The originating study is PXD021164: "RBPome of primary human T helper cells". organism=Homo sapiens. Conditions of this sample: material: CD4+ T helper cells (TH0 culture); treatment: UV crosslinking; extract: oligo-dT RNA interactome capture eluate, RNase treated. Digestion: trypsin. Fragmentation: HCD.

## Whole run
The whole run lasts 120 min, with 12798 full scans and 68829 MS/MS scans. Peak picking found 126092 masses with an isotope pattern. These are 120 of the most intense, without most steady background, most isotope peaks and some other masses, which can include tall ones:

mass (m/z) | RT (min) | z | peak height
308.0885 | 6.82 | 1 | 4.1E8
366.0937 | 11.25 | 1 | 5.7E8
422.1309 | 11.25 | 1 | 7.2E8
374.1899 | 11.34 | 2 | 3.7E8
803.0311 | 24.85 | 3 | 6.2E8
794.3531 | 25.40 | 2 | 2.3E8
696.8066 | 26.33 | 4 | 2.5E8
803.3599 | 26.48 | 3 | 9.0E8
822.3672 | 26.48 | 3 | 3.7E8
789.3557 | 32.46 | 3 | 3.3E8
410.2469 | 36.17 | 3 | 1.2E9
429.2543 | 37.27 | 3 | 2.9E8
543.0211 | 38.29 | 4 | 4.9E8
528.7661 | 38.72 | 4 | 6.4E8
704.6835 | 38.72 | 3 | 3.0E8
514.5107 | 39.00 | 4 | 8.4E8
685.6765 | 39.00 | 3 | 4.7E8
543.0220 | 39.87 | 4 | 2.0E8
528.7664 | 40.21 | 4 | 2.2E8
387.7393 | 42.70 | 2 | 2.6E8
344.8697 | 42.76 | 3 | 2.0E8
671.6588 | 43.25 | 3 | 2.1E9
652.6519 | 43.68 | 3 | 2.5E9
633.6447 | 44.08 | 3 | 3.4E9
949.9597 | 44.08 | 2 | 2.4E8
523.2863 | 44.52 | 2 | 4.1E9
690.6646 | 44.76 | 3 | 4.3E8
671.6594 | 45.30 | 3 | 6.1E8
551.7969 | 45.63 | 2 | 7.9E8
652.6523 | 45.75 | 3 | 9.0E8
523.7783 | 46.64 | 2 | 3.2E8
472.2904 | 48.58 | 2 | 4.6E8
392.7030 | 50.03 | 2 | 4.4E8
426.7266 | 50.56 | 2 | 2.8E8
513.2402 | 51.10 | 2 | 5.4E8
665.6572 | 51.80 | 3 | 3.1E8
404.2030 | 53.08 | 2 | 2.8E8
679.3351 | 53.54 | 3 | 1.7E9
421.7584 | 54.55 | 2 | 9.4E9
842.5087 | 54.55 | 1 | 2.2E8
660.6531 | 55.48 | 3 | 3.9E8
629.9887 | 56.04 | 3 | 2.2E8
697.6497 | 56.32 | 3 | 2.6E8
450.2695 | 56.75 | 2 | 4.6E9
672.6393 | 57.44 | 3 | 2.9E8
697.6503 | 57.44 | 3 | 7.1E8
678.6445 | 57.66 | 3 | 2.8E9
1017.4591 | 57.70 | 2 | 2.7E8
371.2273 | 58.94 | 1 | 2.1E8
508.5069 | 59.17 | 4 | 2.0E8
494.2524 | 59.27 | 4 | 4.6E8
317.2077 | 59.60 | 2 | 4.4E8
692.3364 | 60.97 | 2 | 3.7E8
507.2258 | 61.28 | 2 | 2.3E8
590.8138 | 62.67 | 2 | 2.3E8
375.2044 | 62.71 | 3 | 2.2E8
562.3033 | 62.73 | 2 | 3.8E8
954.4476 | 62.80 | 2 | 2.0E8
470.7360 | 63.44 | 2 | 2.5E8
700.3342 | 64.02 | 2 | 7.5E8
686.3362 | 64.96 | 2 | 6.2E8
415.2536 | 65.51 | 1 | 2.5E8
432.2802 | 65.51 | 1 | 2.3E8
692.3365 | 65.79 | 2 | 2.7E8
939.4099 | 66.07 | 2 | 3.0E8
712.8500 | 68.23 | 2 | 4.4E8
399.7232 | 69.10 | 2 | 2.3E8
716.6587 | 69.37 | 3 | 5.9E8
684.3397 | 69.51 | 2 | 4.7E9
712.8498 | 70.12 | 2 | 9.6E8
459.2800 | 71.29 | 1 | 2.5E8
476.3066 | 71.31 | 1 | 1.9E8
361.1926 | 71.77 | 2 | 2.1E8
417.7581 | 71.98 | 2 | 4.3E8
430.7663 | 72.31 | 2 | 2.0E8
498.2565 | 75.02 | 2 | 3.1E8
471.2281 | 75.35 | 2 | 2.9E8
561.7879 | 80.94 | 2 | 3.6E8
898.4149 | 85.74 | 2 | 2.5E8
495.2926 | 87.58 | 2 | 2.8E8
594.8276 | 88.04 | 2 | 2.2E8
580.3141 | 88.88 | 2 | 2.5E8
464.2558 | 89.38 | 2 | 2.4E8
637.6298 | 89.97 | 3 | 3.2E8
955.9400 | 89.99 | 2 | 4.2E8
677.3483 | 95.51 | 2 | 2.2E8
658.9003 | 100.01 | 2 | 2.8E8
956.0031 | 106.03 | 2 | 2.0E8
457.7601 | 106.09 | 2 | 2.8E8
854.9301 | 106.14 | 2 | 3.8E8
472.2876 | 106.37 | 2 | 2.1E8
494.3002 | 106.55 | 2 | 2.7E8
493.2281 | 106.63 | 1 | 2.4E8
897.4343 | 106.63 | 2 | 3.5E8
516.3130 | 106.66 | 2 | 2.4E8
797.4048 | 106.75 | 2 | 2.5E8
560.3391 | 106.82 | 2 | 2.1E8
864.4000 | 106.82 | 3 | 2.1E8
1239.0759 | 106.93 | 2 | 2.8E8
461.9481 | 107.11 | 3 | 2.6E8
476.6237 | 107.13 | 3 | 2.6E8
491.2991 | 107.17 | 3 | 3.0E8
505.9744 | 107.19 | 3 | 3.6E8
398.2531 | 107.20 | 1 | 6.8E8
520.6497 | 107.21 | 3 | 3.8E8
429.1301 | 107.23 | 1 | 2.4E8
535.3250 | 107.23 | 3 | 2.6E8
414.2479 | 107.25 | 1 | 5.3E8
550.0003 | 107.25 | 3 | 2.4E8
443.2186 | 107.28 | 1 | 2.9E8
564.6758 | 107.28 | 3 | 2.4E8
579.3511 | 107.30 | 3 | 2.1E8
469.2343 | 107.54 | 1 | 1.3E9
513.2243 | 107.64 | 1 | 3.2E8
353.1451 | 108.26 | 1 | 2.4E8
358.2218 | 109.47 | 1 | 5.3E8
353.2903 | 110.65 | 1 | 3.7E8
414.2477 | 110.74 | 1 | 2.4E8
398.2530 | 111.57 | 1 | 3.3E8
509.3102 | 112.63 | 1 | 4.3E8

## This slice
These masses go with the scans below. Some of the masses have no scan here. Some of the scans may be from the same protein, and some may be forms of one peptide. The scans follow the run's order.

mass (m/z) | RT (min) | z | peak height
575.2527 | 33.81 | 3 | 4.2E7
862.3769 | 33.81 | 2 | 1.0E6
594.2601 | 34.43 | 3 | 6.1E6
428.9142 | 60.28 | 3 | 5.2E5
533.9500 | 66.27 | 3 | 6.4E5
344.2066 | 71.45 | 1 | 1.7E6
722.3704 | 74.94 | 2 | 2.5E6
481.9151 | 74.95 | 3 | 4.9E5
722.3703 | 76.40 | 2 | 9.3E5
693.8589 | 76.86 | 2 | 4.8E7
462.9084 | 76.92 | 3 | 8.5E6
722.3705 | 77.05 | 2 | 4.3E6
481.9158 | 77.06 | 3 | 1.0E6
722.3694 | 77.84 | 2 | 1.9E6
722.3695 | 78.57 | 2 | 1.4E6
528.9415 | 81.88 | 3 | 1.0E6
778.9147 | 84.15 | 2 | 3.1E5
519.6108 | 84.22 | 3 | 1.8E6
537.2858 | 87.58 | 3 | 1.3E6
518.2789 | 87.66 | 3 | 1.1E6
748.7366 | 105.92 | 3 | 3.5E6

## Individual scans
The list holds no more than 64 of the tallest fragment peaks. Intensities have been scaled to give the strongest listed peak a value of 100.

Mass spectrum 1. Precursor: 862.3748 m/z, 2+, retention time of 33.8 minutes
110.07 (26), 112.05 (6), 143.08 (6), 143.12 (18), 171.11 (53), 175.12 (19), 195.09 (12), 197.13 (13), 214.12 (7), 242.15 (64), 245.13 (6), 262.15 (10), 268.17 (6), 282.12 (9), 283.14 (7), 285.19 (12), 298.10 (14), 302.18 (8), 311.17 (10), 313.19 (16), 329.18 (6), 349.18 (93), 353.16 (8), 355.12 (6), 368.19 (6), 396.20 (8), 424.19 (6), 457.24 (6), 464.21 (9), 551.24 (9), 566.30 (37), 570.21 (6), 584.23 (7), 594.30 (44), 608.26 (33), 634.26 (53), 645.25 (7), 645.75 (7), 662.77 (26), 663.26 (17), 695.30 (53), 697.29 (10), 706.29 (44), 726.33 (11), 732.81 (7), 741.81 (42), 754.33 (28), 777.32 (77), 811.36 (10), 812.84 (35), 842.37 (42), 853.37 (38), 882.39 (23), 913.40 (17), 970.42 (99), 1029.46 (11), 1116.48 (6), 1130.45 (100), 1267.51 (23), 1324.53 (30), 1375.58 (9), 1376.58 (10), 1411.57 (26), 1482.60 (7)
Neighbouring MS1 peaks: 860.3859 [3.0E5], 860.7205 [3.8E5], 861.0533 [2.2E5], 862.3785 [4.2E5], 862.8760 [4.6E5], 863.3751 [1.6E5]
Peptide candidates: {"VAAASGHC(cam)GAFSGSDSSR": "firm"}
Protein: Constitutive coactivator of PPAR-gamma-like protein 1 (FAM120A, Q9NZB2)
Peaks accounted for: y11 = 1130.45, y10 = 970.42, y3 = 349.18, y16++ = 777.32, b3 = 242.15, y7 = 695.30, b2 = 171.11, y12++ = 634.26, b7 = 594.30, y14++ = 706.29, y15++ = 741.81, y8 = 842.37, p-H2O++ = 853.37, a7 = 566.30, y17++ = 812.84, y6 = 608.26, y13 = 1324.53, b8 = 754.33, y13++ = 662.77, y14 = 1411.57, imm. H = 110.07, b10 = 882.39, y12 = 1267.51, y1 = 175.12, a2 = 143.12, y9 = 913.40, b4 = 313.19, int HC(cam) = 298.10, int GH = 195.09, a4 = 285.19, a8 = 726.33, b11 = 1029.46, b9 = 811.36, y2 = 262.15, b15 isotope = 1376.58, y14-H2O++ = 697.29, int SGH = 282.12, b15 = 1375.58, y4 = 464.21, y5 = 551.24, int ASGH = 353.16, y15 = 1482.60, int AAA = 214.12, y15-H2O++ = 732.81, int AA = 143.08, b6 = 457.24, b12 = 1116.48, y2-NH3 = 245.13, int GHC(cam) = 355.12

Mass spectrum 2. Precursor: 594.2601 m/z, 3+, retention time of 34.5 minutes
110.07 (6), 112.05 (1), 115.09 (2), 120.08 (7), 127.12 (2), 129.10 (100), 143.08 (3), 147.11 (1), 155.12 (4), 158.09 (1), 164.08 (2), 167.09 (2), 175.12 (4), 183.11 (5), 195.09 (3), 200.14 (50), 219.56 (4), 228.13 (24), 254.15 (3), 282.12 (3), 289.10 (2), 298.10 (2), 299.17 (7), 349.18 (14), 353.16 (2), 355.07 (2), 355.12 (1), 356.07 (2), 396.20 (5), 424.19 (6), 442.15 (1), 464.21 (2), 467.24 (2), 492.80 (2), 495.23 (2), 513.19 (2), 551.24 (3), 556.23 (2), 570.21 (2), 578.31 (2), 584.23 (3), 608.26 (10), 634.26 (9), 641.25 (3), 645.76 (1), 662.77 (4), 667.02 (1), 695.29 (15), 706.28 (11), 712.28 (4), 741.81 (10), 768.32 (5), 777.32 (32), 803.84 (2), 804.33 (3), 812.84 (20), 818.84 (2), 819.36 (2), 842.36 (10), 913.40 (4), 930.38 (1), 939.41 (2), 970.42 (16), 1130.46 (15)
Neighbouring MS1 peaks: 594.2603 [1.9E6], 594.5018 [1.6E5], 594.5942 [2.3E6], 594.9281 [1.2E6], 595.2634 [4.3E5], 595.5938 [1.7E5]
Compared with scan 1, the neutral mass is about 57.02 Da heavier. Recurring here: that scan's y10, y11, y12++, y13++, y14++, y15++, y16++ and y17++. Shifted by that mass: that scan's b2 to 228.13, b3 to 299.17, b10 to 939.41.
Peptide candidates: {"(cam)-VAAASGHC(cam)GAFSGSDSSR": "good"}
Protein: Constitutive coactivator of PPAR-gamma-like protein 1 (FAM120A, Q9NZB2)
Peaks accounted for: a1 = 129.10, a2 = 200.14, y16++ = 777.32, b2 = 228.13, y17++ = 812.84, y10 = 970.42, y11 = 1130.46, y7 = 695.29, y3 = 349.18, y14++ = 706.28, y8 = 842.36, y15++ = 741.81, y6 = 608.26, y12++ = 634.26, b3 = 299.17, imm. F = 120.08, imm. H = 110.07, y16-H2O++ = 768.32, y13++ = 662.77, y1 = 175.12, y9 = 913.40, int SGH = 282.12, y5 = 551.24, y17-NH3++ = 804.33, int GH = 195.09, int AA = 143.08, b17++ = 803.84, int ASGH = 353.16, b10 = 939.41, int HC(cam) = 298.10, int C(cam)GA = 289.10, int AA-CO = 115.09, y4 = 464.21, int GH-CO = 167.09, int GHC(cam) = 355.12, y1-NH3 = 158.09, int SGHC(cam) = 442.15

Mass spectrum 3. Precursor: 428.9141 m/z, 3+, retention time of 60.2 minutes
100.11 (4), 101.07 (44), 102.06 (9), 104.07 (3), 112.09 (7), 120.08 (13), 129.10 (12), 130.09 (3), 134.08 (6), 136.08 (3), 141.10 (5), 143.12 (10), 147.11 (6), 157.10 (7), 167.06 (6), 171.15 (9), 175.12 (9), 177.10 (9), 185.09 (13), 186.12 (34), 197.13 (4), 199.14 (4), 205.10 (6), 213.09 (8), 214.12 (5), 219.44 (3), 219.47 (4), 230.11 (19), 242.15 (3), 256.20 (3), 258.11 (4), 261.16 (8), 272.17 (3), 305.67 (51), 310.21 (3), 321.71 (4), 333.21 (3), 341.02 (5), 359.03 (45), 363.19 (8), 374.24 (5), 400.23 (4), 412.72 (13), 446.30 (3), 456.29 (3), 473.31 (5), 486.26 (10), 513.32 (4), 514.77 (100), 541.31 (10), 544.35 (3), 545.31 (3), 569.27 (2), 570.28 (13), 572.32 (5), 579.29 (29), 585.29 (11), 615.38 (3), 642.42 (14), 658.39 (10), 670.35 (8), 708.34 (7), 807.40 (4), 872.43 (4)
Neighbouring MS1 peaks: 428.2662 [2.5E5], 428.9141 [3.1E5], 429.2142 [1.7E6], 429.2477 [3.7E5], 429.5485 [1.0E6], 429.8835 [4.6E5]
Peptide candidates: {"REAALEAAVLNK": "good"}
Protein: Constitutive coactivator of PPAR-gamma-like protein 1 (FAM120A, Q9NZB2)
Peaks accounted for: y1-H2O = 129.10, b5 = 541.31, imm. E = 102.06, b6 = 670.35, y2 = 261.16, imm. R-NH3 = 112.09, y1 = 147.11, y4 = 473.31, y3 = 374.24, a5 = 513.32, y5 = 544.35, y6 = 615.38, y1-NH3 = 130.09

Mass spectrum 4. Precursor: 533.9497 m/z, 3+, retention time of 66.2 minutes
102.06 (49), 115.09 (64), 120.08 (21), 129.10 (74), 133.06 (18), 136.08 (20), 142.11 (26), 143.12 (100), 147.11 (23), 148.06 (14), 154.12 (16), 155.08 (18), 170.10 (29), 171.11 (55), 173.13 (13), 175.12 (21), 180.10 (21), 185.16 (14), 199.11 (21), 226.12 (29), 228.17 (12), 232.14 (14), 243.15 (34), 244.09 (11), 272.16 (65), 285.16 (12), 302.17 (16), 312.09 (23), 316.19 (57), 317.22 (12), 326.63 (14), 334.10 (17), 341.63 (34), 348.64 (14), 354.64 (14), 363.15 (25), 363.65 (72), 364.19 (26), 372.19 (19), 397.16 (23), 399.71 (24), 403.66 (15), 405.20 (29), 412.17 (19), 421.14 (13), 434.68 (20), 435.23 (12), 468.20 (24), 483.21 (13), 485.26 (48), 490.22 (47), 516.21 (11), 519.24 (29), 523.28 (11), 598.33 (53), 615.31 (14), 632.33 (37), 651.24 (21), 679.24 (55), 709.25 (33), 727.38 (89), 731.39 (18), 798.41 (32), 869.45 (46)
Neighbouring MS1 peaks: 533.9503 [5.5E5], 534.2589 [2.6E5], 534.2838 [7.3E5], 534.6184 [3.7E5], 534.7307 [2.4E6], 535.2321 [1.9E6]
Peptide candidates: {"RE(cam)AALEAAVLNKEE": "tentative", "(cam)-REAALEAAVLNKEE": "speculative"}
The peaks do not settle the modification site.
Protein: Constitutive coactivator of PPAR-gamma-like protein 1 (FAM120A, Q9NZB2), if the peptide is right
Fragments explained for the first candidate: b6 = 727.38, b5 = 598.33, imm. E = 102.06, b8 = 869.45, y5 = 632.33, b7 = 798.41, y3 = 405.20, y4 = 519.24, b6++ = 364.19, b7++ = 399.71, int NKE = 372.19, y6 = 731.39, y1 = 148.06, b8++ = 435.23

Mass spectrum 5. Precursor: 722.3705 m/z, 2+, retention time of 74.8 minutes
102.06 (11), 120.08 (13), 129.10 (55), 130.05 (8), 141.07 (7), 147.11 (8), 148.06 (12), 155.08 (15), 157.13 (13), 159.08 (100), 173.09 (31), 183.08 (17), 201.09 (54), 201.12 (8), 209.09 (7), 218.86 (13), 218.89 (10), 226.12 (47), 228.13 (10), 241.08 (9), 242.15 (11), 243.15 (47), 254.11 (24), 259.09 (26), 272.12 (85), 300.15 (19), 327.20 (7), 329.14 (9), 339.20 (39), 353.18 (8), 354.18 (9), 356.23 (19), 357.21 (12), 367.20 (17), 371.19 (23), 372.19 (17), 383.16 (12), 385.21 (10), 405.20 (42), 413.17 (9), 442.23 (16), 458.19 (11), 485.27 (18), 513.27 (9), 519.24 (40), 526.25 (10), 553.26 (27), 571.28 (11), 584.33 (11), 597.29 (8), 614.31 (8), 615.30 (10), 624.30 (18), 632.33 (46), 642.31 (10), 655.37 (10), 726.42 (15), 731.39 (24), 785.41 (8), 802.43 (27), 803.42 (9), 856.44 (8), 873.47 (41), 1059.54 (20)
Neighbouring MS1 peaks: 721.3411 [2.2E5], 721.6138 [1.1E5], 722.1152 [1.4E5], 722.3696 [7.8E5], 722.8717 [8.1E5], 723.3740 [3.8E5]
Peptide candidates: {"EAALE(cam)AAVLNKEE": "good"}
Protein: Constitutive coactivator of PPAR-gamma-like protein 1 (FAM120A, Q9NZB2)
Peaks accounted for: b3 = 272.12, b2 = 201.09, int NK = 243.15, y5 = 632.33, y3 = 405.20, y8 = 873.47, y4 = 519.24, a2 = 173.09, y7 = 802.43, b5-H2O = 553.26, y2-H2O = 259.09, y6 = 731.39, b3-H2O = 254.11, int ALE(cam) = 371.19, y9 = 1059.54, int LNK = 356.23, int LE(cam) = 300.15, b6-H2O = 624.30, int LNKE = 485.27, int NKE = 372.19, b4-H2O = 367.20, b2-H2O = 183.08, int AALE(cam) = 442.23, y1 = 148.06, a4 = 357.21, b5 = 571.28, a1 = 102.06, int AAV = 242.15, int LN = 228.13, b6 = 642.31, b4 = 385.21, y5-NH3 = 615.30, int NKE-H2O = 354.18, int E(cam)AA = 329.14, y5-H2O = 614.31, y1-H2O = 130.05, int ALE(cam)-H2O = 353.18, y7-NH3 = 785.41, y8-NH3 = 856.44, int VLN = 327.20

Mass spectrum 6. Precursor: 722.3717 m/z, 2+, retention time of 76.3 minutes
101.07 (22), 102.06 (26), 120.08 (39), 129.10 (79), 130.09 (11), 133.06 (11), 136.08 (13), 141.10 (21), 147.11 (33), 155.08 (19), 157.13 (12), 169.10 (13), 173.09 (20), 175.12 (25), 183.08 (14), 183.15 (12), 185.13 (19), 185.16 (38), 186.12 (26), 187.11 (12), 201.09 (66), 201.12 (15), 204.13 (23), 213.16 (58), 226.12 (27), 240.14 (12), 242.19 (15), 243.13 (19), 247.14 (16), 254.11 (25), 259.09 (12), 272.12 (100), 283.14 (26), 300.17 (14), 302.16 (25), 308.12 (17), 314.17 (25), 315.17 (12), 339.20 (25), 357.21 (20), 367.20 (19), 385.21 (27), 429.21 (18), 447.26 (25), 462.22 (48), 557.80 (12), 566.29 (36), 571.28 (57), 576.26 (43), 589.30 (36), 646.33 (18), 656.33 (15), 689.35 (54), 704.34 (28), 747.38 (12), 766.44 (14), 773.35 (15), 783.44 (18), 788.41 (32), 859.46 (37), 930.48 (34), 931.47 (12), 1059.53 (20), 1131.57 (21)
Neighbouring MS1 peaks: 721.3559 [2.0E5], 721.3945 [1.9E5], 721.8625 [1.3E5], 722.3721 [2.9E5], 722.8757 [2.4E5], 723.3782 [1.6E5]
Peptide candidates: {"EAALEAAVLNK(cam)EE": "tentative", "EAALEAAVLNKE(cam)E": "speculative", "EAALEAAVLNKEE(cam)": "speculative"}
The peaks do not settle the modification site.
Protein: Constitutive coactivator of PPAR-gamma-like protein 1 (FAM120A, Q9NZB2), if the peptide is right
Fragments explained for the first candidate: b3 = 272.12, b2 = 201.09, y5 = 689.35, y3 = 462.22, y4 = 576.26, y7 = 859.46, y8 = 930.48, y6 = 788.41, b4 = 385.21, a1 = 102.06, b3-H2O = 254.11, int ALE = 314.17, a4 = 357.21, a2 = 173.09, y9 = 1059.53, b4-H2O = 367.20, int NK(cam)E = 429.21, b7 = 656.33, b2-H2O = 183.08, y2-H2O = 259.09

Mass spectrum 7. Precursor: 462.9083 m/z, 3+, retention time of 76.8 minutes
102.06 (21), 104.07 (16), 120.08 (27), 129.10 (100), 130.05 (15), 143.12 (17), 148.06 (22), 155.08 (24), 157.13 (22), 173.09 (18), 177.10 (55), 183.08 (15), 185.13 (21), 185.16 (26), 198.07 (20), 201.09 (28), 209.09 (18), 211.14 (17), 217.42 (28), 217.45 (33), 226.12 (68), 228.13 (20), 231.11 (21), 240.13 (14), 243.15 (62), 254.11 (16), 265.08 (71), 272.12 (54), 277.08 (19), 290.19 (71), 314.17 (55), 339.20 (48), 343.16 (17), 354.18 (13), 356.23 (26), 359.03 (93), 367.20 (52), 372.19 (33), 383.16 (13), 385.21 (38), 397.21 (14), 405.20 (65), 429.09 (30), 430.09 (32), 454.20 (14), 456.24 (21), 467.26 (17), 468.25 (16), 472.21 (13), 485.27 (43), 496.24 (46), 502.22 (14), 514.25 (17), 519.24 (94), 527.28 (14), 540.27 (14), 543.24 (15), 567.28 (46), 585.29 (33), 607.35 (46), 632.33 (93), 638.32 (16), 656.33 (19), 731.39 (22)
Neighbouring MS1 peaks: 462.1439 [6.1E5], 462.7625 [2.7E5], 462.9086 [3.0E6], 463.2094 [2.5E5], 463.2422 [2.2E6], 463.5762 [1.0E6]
Against scan 5, this peptide measures about 57.02 Da lighter. Shared peaks include scan 5's b2, b3, b4, y1, y3, y4, y5 and y6. Shifted by that mass: that scan's b5 to 514.25, b6 to 585.29.
Peptide candidates: {"EAALEAAVLNKEE": "firm"}
Protein: Constitutive coactivator of PPAR-gamma-like protein 1 (FAM120A, Q9NZB2)
Peaks accounted for: y4 = 519.24, y5 = 632.33, y3 = 405.20, int ALE = 314.17, b3 = 272.12, b4-H2O = 367.20, b6-H2O = 567.28, b5-H2O = 496.24, int LNKE = 485.27, b4 = 385.21, b6 = 585.29, int NKE = 372.19, b2 = 201.09, int LNK = 356.23, y6 = 731.39, y1 = 148.06, a1 = 102.06, b7 = 656.33, a2 = 173.09, b5 = 514.25, b7-H2O = 638.32, b3-H2O = 254.11, b2-H2O = 183.08, y1-H2O = 130.05, y4-NH3 = 502.22, int NKE-H2O = 354.18

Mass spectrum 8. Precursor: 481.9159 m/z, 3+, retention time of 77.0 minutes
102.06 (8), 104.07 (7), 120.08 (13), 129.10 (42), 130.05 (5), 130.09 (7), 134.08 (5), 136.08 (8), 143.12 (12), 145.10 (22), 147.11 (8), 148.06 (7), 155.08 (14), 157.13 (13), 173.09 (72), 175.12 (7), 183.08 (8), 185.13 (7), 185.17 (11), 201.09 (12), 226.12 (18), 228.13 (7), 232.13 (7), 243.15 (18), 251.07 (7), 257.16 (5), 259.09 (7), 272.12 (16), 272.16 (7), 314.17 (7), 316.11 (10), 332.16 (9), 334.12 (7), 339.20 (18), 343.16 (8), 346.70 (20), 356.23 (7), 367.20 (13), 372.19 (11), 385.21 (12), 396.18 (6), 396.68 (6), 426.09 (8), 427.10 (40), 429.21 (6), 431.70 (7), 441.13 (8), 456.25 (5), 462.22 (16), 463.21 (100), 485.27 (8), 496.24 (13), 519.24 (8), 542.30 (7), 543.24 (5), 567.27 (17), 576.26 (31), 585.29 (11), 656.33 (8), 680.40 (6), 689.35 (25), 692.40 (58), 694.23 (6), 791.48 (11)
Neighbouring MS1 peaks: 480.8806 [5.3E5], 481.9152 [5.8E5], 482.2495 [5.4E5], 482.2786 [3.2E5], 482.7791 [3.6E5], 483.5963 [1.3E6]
Same neutral mass as scan 5, in a different charge state, but 2 min later. A modification may sit on another residue here, which would move the fragments between the two sites. Recurring here: scan 5's b2, b3, b4 and y1.
Peptide candidates: {"EAALEAAVLNKE(cam)E": "tentative", "EAALEAAVLNKEE(cam)": "speculative"}
The peaks do not settle the modification site.
Protein: Constitutive coactivator of PPAR-gamma-like protein 1 (FAM120A, Q9NZB2), if the peptide is right
Fragments explained for the first candidate: a2 = 173.09, y4 = 576.26, y5 = 689.35, b6-H2O = 567.27, y3 = 462.22, b3 = 272.12, b4-H2O = 367.20, b5-H2O = 496.24, b4 = 385.21, b2 = 201.09, b6 = 585.29, y2-H2O = 316.11, a1 = 102.06, b2-H2O = 183.08, b7 = 656.33, int ALE = 314.17, int LNKE(cam) = 542.30, y1 = 148.06, y2 = 334.12, int LNK = 356.23, int NKE(cam) = 429.21, y1-H2O = 130.05

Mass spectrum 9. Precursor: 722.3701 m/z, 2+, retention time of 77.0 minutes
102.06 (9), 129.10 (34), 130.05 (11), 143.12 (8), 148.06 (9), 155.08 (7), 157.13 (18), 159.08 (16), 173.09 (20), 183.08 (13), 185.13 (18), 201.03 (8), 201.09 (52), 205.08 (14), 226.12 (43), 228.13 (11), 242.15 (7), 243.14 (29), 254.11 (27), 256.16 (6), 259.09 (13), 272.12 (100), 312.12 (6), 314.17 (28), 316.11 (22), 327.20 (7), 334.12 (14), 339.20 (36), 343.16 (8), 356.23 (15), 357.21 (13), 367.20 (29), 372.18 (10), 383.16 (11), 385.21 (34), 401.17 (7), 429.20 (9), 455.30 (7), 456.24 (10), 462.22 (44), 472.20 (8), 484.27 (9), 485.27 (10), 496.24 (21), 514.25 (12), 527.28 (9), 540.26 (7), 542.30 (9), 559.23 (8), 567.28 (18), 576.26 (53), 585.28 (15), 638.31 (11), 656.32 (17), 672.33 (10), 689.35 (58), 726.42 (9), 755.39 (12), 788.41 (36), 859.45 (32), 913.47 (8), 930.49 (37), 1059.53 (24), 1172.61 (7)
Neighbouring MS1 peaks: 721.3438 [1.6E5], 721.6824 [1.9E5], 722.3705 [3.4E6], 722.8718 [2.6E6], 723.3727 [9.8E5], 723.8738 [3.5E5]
Peptide candidates: {"EAALEAAVLNKEE(cam)": "tentative", "EAALEAAVLNKE(cam)E": "speculative"}
The peaks do not settle the modification site.
Protein: Constitutive coactivator of PPAR-gamma-like protein 1 (FAM120A, Q9NZB2), if the peptide is right
Fragments explained for the first candidate: b3 = 272.12, y5 = 689.35, y4 = 576.26, b2 = 201.09, y3 = 462.22, y8 = 930.49, y6 = 788.41, b4 = 385.21, y7 = 859.45, b4-H2O = 367.20, int ALE = 314.17, b3-H2O = 254.11, y9 = 1059.53, y2-H2O = 316.11, b5-H2O = 496.24, a2 = 173.09, b6-H2O = 567.28, int AL = 185.13, int AL-CO = 157.13, b7 = 656.32, b6 = 585.28, int LNK = 356.23, y1 = 205.08, y2 = 334.12, b2-H2O = 183.08, a4 = 357.21, b8 = 755.39, b5 = 514.25, b7-H2O = 638.31, int LN = 228.13, int LNKE = 485.27, a1 = 102.06, y4-NH3 = 559.23, y8-NH3 = 913.47, int VLN = 327.20, int VLNK = 455.30, int AAV = 242.15, y10 = 1172.61, int AAL = 256.16

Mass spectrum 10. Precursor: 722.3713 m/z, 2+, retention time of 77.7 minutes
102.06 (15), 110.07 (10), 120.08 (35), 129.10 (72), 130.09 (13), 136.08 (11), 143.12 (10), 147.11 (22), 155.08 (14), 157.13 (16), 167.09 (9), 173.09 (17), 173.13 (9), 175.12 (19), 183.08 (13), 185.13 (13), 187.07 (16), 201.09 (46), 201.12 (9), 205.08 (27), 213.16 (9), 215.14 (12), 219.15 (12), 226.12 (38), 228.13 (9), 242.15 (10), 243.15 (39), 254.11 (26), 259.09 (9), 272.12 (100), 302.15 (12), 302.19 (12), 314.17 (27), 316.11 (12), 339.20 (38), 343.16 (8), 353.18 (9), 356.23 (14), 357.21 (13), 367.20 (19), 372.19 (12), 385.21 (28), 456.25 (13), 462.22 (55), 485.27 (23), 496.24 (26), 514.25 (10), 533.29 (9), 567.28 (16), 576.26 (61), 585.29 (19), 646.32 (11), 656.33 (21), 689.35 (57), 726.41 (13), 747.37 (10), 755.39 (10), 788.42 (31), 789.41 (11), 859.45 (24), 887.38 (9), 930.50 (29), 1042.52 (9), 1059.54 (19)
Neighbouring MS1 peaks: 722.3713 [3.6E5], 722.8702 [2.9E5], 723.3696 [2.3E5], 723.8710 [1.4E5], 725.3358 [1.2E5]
Same precursor as scan 5, but 3 min later. A modification may sit on another residue here, which would move the fragments between the two sites. The peaks in common include scan 5's b2, b3, b4 and y9.
Peptide candidates: {"EAALEAAVLNKEE(cam)": "fair"}
Protein: Constitutive coactivator of PPAR-gamma-like protein 1 (FAM120A, Q9NZB2), if the peptide is right
Peaks accounted for: b3 = 272.12, y4 = 576.26, y5 = 689.35, y3 = 462.22, b2 = 201.09, int NK = 243.15, y6 = 788.42, y8 = 930.50, b4 = 385.21, y1 = 205.08, int ALE = 314.17, b5-H2O = 496.24, b3-H2O = 254.11, y7 = 859.45, int LNKE = 485.27, b7 = 656.33, b4-H2O = 367.20, y9 = 1059.54, b6 = 585.29, a2 = 173.09, y1-H2O = 187.07, int AL-CO = 157.13, b6-H2O = 567.28, a1 = 102.06, int LNK = 356.23, b2-H2O = 183.08, a4 = 357.21, int AL = 185.13, int NKE = 372.19, y2-H2O = 316.11, int AAV = 242.15, b5 = 514.25, b8 = 755.39, int VL = 213.16, int LN = 228.13, y9-NH3 = 1042.52

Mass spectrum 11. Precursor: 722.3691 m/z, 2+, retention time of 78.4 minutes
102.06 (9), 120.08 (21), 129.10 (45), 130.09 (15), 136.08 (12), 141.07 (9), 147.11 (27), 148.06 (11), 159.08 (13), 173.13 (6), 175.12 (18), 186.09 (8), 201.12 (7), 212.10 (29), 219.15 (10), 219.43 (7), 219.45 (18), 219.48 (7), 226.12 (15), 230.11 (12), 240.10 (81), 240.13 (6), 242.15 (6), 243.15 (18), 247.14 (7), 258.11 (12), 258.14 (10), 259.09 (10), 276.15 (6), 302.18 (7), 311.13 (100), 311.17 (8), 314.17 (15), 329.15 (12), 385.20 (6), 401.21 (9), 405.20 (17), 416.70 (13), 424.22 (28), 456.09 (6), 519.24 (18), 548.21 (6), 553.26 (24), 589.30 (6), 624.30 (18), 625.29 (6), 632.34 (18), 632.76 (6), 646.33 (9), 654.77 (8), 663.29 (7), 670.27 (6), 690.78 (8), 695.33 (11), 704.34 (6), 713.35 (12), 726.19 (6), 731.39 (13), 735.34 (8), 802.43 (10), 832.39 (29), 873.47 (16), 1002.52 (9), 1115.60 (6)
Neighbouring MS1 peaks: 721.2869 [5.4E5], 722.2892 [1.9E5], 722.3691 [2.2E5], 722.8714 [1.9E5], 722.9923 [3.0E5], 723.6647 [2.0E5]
The same precursor as scan 5, but 4 min later. A modification may sit on another residue here, which would move the fragments between the two sites. Recurring here: that scan's y1, y3, y4, y6, y7 and y8.
Peptide candidates: {"E(cam)AALEAAVLNKEE": "fair"}
Protein: Constitutive coactivator of PPAR-gamma-like protein 1 (FAM120A, Q9NZB2), if the peptide is right
Peaks accounted for: b3-H2O = 311.13, b2-H2O = 240.10, b4-H2O = 424.22, b5-H2O = 553.26, b6-H2O = 624.30, int NK = 243.15, y4 = 519.24, y3 = 405.20, y8 = 873.47, int ALE = 314.17, y6 = 731.39, a1 = 159.08, b7 = 713.35, a2 = 230.11, b3 = 329.15, b2 = 258.11, y1 = 148.06, b7-H2O = 695.33, y2-H2O = 259.09, y7 = 802.43, int KE = 258.14, imm. E = 102.06, y9 = 1002.52, y10 = 1115.60, int AAV = 242.15

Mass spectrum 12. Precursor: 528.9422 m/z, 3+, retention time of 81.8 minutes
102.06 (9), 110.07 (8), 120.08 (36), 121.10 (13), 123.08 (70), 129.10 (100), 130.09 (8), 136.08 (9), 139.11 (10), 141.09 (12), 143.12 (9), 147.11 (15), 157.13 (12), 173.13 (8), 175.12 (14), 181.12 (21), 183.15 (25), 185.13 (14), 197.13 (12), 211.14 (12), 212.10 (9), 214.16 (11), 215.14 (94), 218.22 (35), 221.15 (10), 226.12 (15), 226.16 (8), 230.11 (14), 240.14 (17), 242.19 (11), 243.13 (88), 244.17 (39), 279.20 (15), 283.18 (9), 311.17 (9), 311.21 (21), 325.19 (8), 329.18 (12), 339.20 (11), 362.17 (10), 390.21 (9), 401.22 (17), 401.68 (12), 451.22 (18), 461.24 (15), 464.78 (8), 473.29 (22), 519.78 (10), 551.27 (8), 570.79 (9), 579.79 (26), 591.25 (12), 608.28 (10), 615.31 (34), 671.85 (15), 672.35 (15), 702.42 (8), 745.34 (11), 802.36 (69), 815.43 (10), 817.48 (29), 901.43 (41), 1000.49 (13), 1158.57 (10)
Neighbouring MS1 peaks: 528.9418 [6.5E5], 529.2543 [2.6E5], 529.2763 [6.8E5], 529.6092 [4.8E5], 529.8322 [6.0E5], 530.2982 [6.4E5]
Peptide candidates: {"LEIAGTVVGHW(diox)AGSR": "good"}
Protein: Constitutive coactivator of PPAR-gamma-like protein 1 (FAM120A, Q9NZB2)
Peaks accounted for: a2 = 215.14, b2 = 243.13, y7 = 802.36, y8 = 901.43, y12++ = 615.31, y11++ = 579.79, y8++ = 451.22, y13++ = 671.85, y13++ isotope = 672.35, y1 = 175.12, int AGT = 230.11, y9 = 1000.49, y7++ = 401.68, int AGTV = 329.18, y5-NH3 = 591.25, y6 = 745.34, y11 = 1158.57, y5 = 608.28, int AGT-H2O = 212.10, imm. E = 102.06, y4 = 390.21, y11-H2O++ = 570.79, y10++ = 551.27, imm. H = 110.07

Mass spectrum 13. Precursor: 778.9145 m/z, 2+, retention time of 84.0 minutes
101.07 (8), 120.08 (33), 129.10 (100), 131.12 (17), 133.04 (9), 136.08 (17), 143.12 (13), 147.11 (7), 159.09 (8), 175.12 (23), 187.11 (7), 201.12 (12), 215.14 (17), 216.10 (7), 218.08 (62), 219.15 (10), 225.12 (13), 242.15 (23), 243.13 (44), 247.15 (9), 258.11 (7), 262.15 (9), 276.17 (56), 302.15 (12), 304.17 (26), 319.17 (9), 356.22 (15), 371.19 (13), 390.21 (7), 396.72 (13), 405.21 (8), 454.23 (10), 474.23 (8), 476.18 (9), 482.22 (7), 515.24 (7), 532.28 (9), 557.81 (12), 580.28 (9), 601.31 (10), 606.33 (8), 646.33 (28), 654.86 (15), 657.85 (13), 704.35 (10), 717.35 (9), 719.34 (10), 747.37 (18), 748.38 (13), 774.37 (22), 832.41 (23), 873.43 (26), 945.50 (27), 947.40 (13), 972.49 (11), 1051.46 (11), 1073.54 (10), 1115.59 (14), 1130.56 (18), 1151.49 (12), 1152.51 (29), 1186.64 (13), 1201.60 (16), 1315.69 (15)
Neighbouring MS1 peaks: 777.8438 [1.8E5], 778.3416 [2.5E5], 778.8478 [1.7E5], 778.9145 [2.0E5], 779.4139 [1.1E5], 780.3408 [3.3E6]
Against scan 12, this peptide measures about 27.99 Da lighter. Recurring here: that scan's b2, y1 and y4. Moved by the same mass: scan 12's y5 to 580.28, y6 to 717.35, y7 to 774.37, y8 to 873.43, y9 to 972.49.
Peptide candidates: {"LEIAGTVVGHW(kyn)AGSR": "good"}
Protein: Constitutive coactivator of PPAR-gamma-like protein 1 (FAM120A, Q9NZB2)
Peaks accounted for: b2 = 243.13, y8 = 873.43, y1 = 175.12, int IAG = 242.15, y7 = 774.37, y11 = 1130.56, a2 = 215.14, y12 = 1201.60, b3 = 356.22, y13++ = 657.85, int EIAG = 371.19, b2-H2O = 225.12, y9 = 972.49, y12++ = 601.31, y10 = 1073.54, y6 = 717.35, y2 = 262.15, y3 = 319.17, y5 = 580.28, imm. W = 159.09, int AGS = 216.10, y4 = 390.21

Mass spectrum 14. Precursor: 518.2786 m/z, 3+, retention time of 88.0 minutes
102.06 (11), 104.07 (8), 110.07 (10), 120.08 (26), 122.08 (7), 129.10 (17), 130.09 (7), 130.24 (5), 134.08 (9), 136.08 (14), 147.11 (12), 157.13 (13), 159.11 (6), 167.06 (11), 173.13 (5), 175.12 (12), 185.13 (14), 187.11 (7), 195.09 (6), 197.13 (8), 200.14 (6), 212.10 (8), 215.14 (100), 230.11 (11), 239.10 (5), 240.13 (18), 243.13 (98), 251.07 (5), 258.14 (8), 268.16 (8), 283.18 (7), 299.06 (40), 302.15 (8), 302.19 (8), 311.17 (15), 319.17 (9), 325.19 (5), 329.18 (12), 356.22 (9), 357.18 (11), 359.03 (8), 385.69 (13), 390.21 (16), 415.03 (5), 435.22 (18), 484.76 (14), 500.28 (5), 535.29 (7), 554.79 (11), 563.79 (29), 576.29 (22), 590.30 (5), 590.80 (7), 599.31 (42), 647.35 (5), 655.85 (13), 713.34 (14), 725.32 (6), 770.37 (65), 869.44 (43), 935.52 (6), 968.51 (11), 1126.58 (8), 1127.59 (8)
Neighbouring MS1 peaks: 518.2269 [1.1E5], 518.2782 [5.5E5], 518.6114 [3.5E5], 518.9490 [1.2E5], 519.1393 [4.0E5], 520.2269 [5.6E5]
Against scan 13, the neutral mass is about 4.00 Da lighter. Recurring here: scan 13's b2, b3, y1, y3 and y4. Shifted by that mass: that scan's y5 to 576.29, y6 to 713.34, y7 to 770.37, y8 to 869.44, y9 to 968.51.
Peptide candidates: {"LEIAGTVVGHWAGSR": "firm"}
Protein: Constitutive coactivator of PPAR-gamma-like protein 1 (FAM120A, Q9NZB2)
Peaks accounted for: a2 = 215.14, b2 = 243.13, y7 = 770.37, y8 = 869.44, y12++ = 599.31, y11++ = 563.79, y5 = 576.29, y8++ = 435.22, int GTV-H2O = 240.13, y4 = 390.21, int IA = 185.13, y6 = 713.34, y9++ = 484.76, y7++ = 385.69, int IA-CO = 157.13, y13++ = 655.85, int AGTV = 329.18, y1 = 175.12, y6++ = 357.18, int AGT = 230.11, y11-H2O++ = 554.79, imm. E = 102.06, y9 = 968.51, imm. H = 110.07, y3 = 319.17, b3 = 356.22, y11 = 1126.58, int AGT-H2O = 212.10, int GTV = 258.14, y3-NH3 = 302.15, y12-H2O++ isotope = 590.80, y10++ = 535.29, int GH = 195.09, y12-H2O++ = 590.30, y13-NH3++ = 647.35

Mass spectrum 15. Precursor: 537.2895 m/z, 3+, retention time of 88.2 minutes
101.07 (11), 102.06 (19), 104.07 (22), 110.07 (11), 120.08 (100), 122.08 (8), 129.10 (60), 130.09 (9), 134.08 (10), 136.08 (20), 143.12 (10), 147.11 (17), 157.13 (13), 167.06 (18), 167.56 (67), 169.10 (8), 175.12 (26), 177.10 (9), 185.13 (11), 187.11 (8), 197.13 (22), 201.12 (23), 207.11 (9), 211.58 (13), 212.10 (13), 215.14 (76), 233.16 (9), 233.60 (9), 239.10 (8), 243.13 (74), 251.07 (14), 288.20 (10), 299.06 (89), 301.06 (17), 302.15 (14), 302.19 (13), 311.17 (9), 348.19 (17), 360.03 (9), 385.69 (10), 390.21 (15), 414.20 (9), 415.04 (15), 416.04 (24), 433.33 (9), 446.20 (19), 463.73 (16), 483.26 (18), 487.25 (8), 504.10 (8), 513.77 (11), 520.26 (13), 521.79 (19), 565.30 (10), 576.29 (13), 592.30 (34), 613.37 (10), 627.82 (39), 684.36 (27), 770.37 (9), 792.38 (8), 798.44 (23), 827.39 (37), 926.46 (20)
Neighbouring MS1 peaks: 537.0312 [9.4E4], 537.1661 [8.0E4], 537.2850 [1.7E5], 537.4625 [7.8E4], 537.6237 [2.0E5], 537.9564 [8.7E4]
Compared with scan 14, the neutral mass is about 57.03 Da heavier. Shared peaks include that scan's b2, y1, y4 and y5. Moved by the same mass, divided by the ion's charge: scan 14's y6 to 770.37, y6++ to 385.69, y7 to 827.39, y7++ to 414.20, y8 to 926.46.
Peptide candidates: {"LEIAGTVVGH(cam)WAGSR": "good"}
Protein: Constitutive coactivator of PPAR-gamma-like protein 1 (FAM120A, Q9NZB2)
Peaks accounted for: a2 = 215.14, b2 = 243.13, y12++ = 627.82, y7 = 827.39, y11++ = 592.30, y13++ = 684.36, y1 = 175.12, y8 = 926.46, imm. E = 102.06, y8++ = 463.73, y4 = 390.21, y5 = 576.29, imm. H = 110.07, y6++ = 385.69, y7++ = 414.20, y6 = 770.37

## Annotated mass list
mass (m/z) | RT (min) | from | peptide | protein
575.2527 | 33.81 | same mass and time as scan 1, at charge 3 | VAAASGHC(cam)GAFSGSDSSR | FAM120A
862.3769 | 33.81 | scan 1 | VAAASGHC(cam)GAFSGSDSSR | FAM120A
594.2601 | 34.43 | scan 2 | (cam)-VAAASGHC(cam)GAFSGSDSSR | FAM120A
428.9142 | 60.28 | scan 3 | REAALEAAVLNK | FAM120A
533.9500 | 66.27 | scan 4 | RE(cam)AALEAAVLNKEE (only a guess) | FAM120A, if the peptide is right
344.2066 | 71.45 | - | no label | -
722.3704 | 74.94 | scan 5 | EAALE(cam)AAVLNKEE | FAM120A
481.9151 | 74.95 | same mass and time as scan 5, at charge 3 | EAALE(cam)AAVLNKEE | FAM120A
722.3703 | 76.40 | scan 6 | EAALEAAVLNK(cam)EE (only a guess) | FAM120A, if the peptide is right
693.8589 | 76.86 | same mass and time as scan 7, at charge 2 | EAALEAAVLNKEE | FAM120A
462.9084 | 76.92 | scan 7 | EAALEAAVLNKEE | FAM120A
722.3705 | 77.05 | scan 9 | EAALEAAVLNKEE(cam) (only a guess) | FAM120A, if the peptide is right
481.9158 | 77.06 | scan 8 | EAALEAAVLNKE(cam)E (uncertain) | FAM120A, if the peptide is right
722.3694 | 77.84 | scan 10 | EAALEAAVLNKEE(cam) (uncertain) | FAM120A, if the peptide is right
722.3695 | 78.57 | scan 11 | E(cam)AALEAAVLNKEE (uncertain) | FAM120A, if the peptide is right
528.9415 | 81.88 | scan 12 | LEIAGTVVGHW(diox)AGSR | FAM120A
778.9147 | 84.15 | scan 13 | LEIAGTVVGHW(kyn)AGSR | FAM120A
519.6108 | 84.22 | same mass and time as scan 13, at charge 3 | LEIAGTVVGHW(kyn)AGSR | FAM120A
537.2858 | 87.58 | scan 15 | LEIAGTVVGH(cam)WAGSR | FAM120A
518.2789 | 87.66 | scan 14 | LEIAGTVVGHWAGSR | FAM120A
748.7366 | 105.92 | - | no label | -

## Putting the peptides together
- Scans 1, 2, 3, 5, 7, 12, 13, 14 and 15: 4 peptides of Constitutive coactivator of PPAR-gamma-like protein 1 (FAM120A, Q9NZB2). These scans cover residues 912-929, 947-961 and 1105-1118 of its 1118 residues. Scans 4, 6, 8, 9, 10 and 11 may belong here too.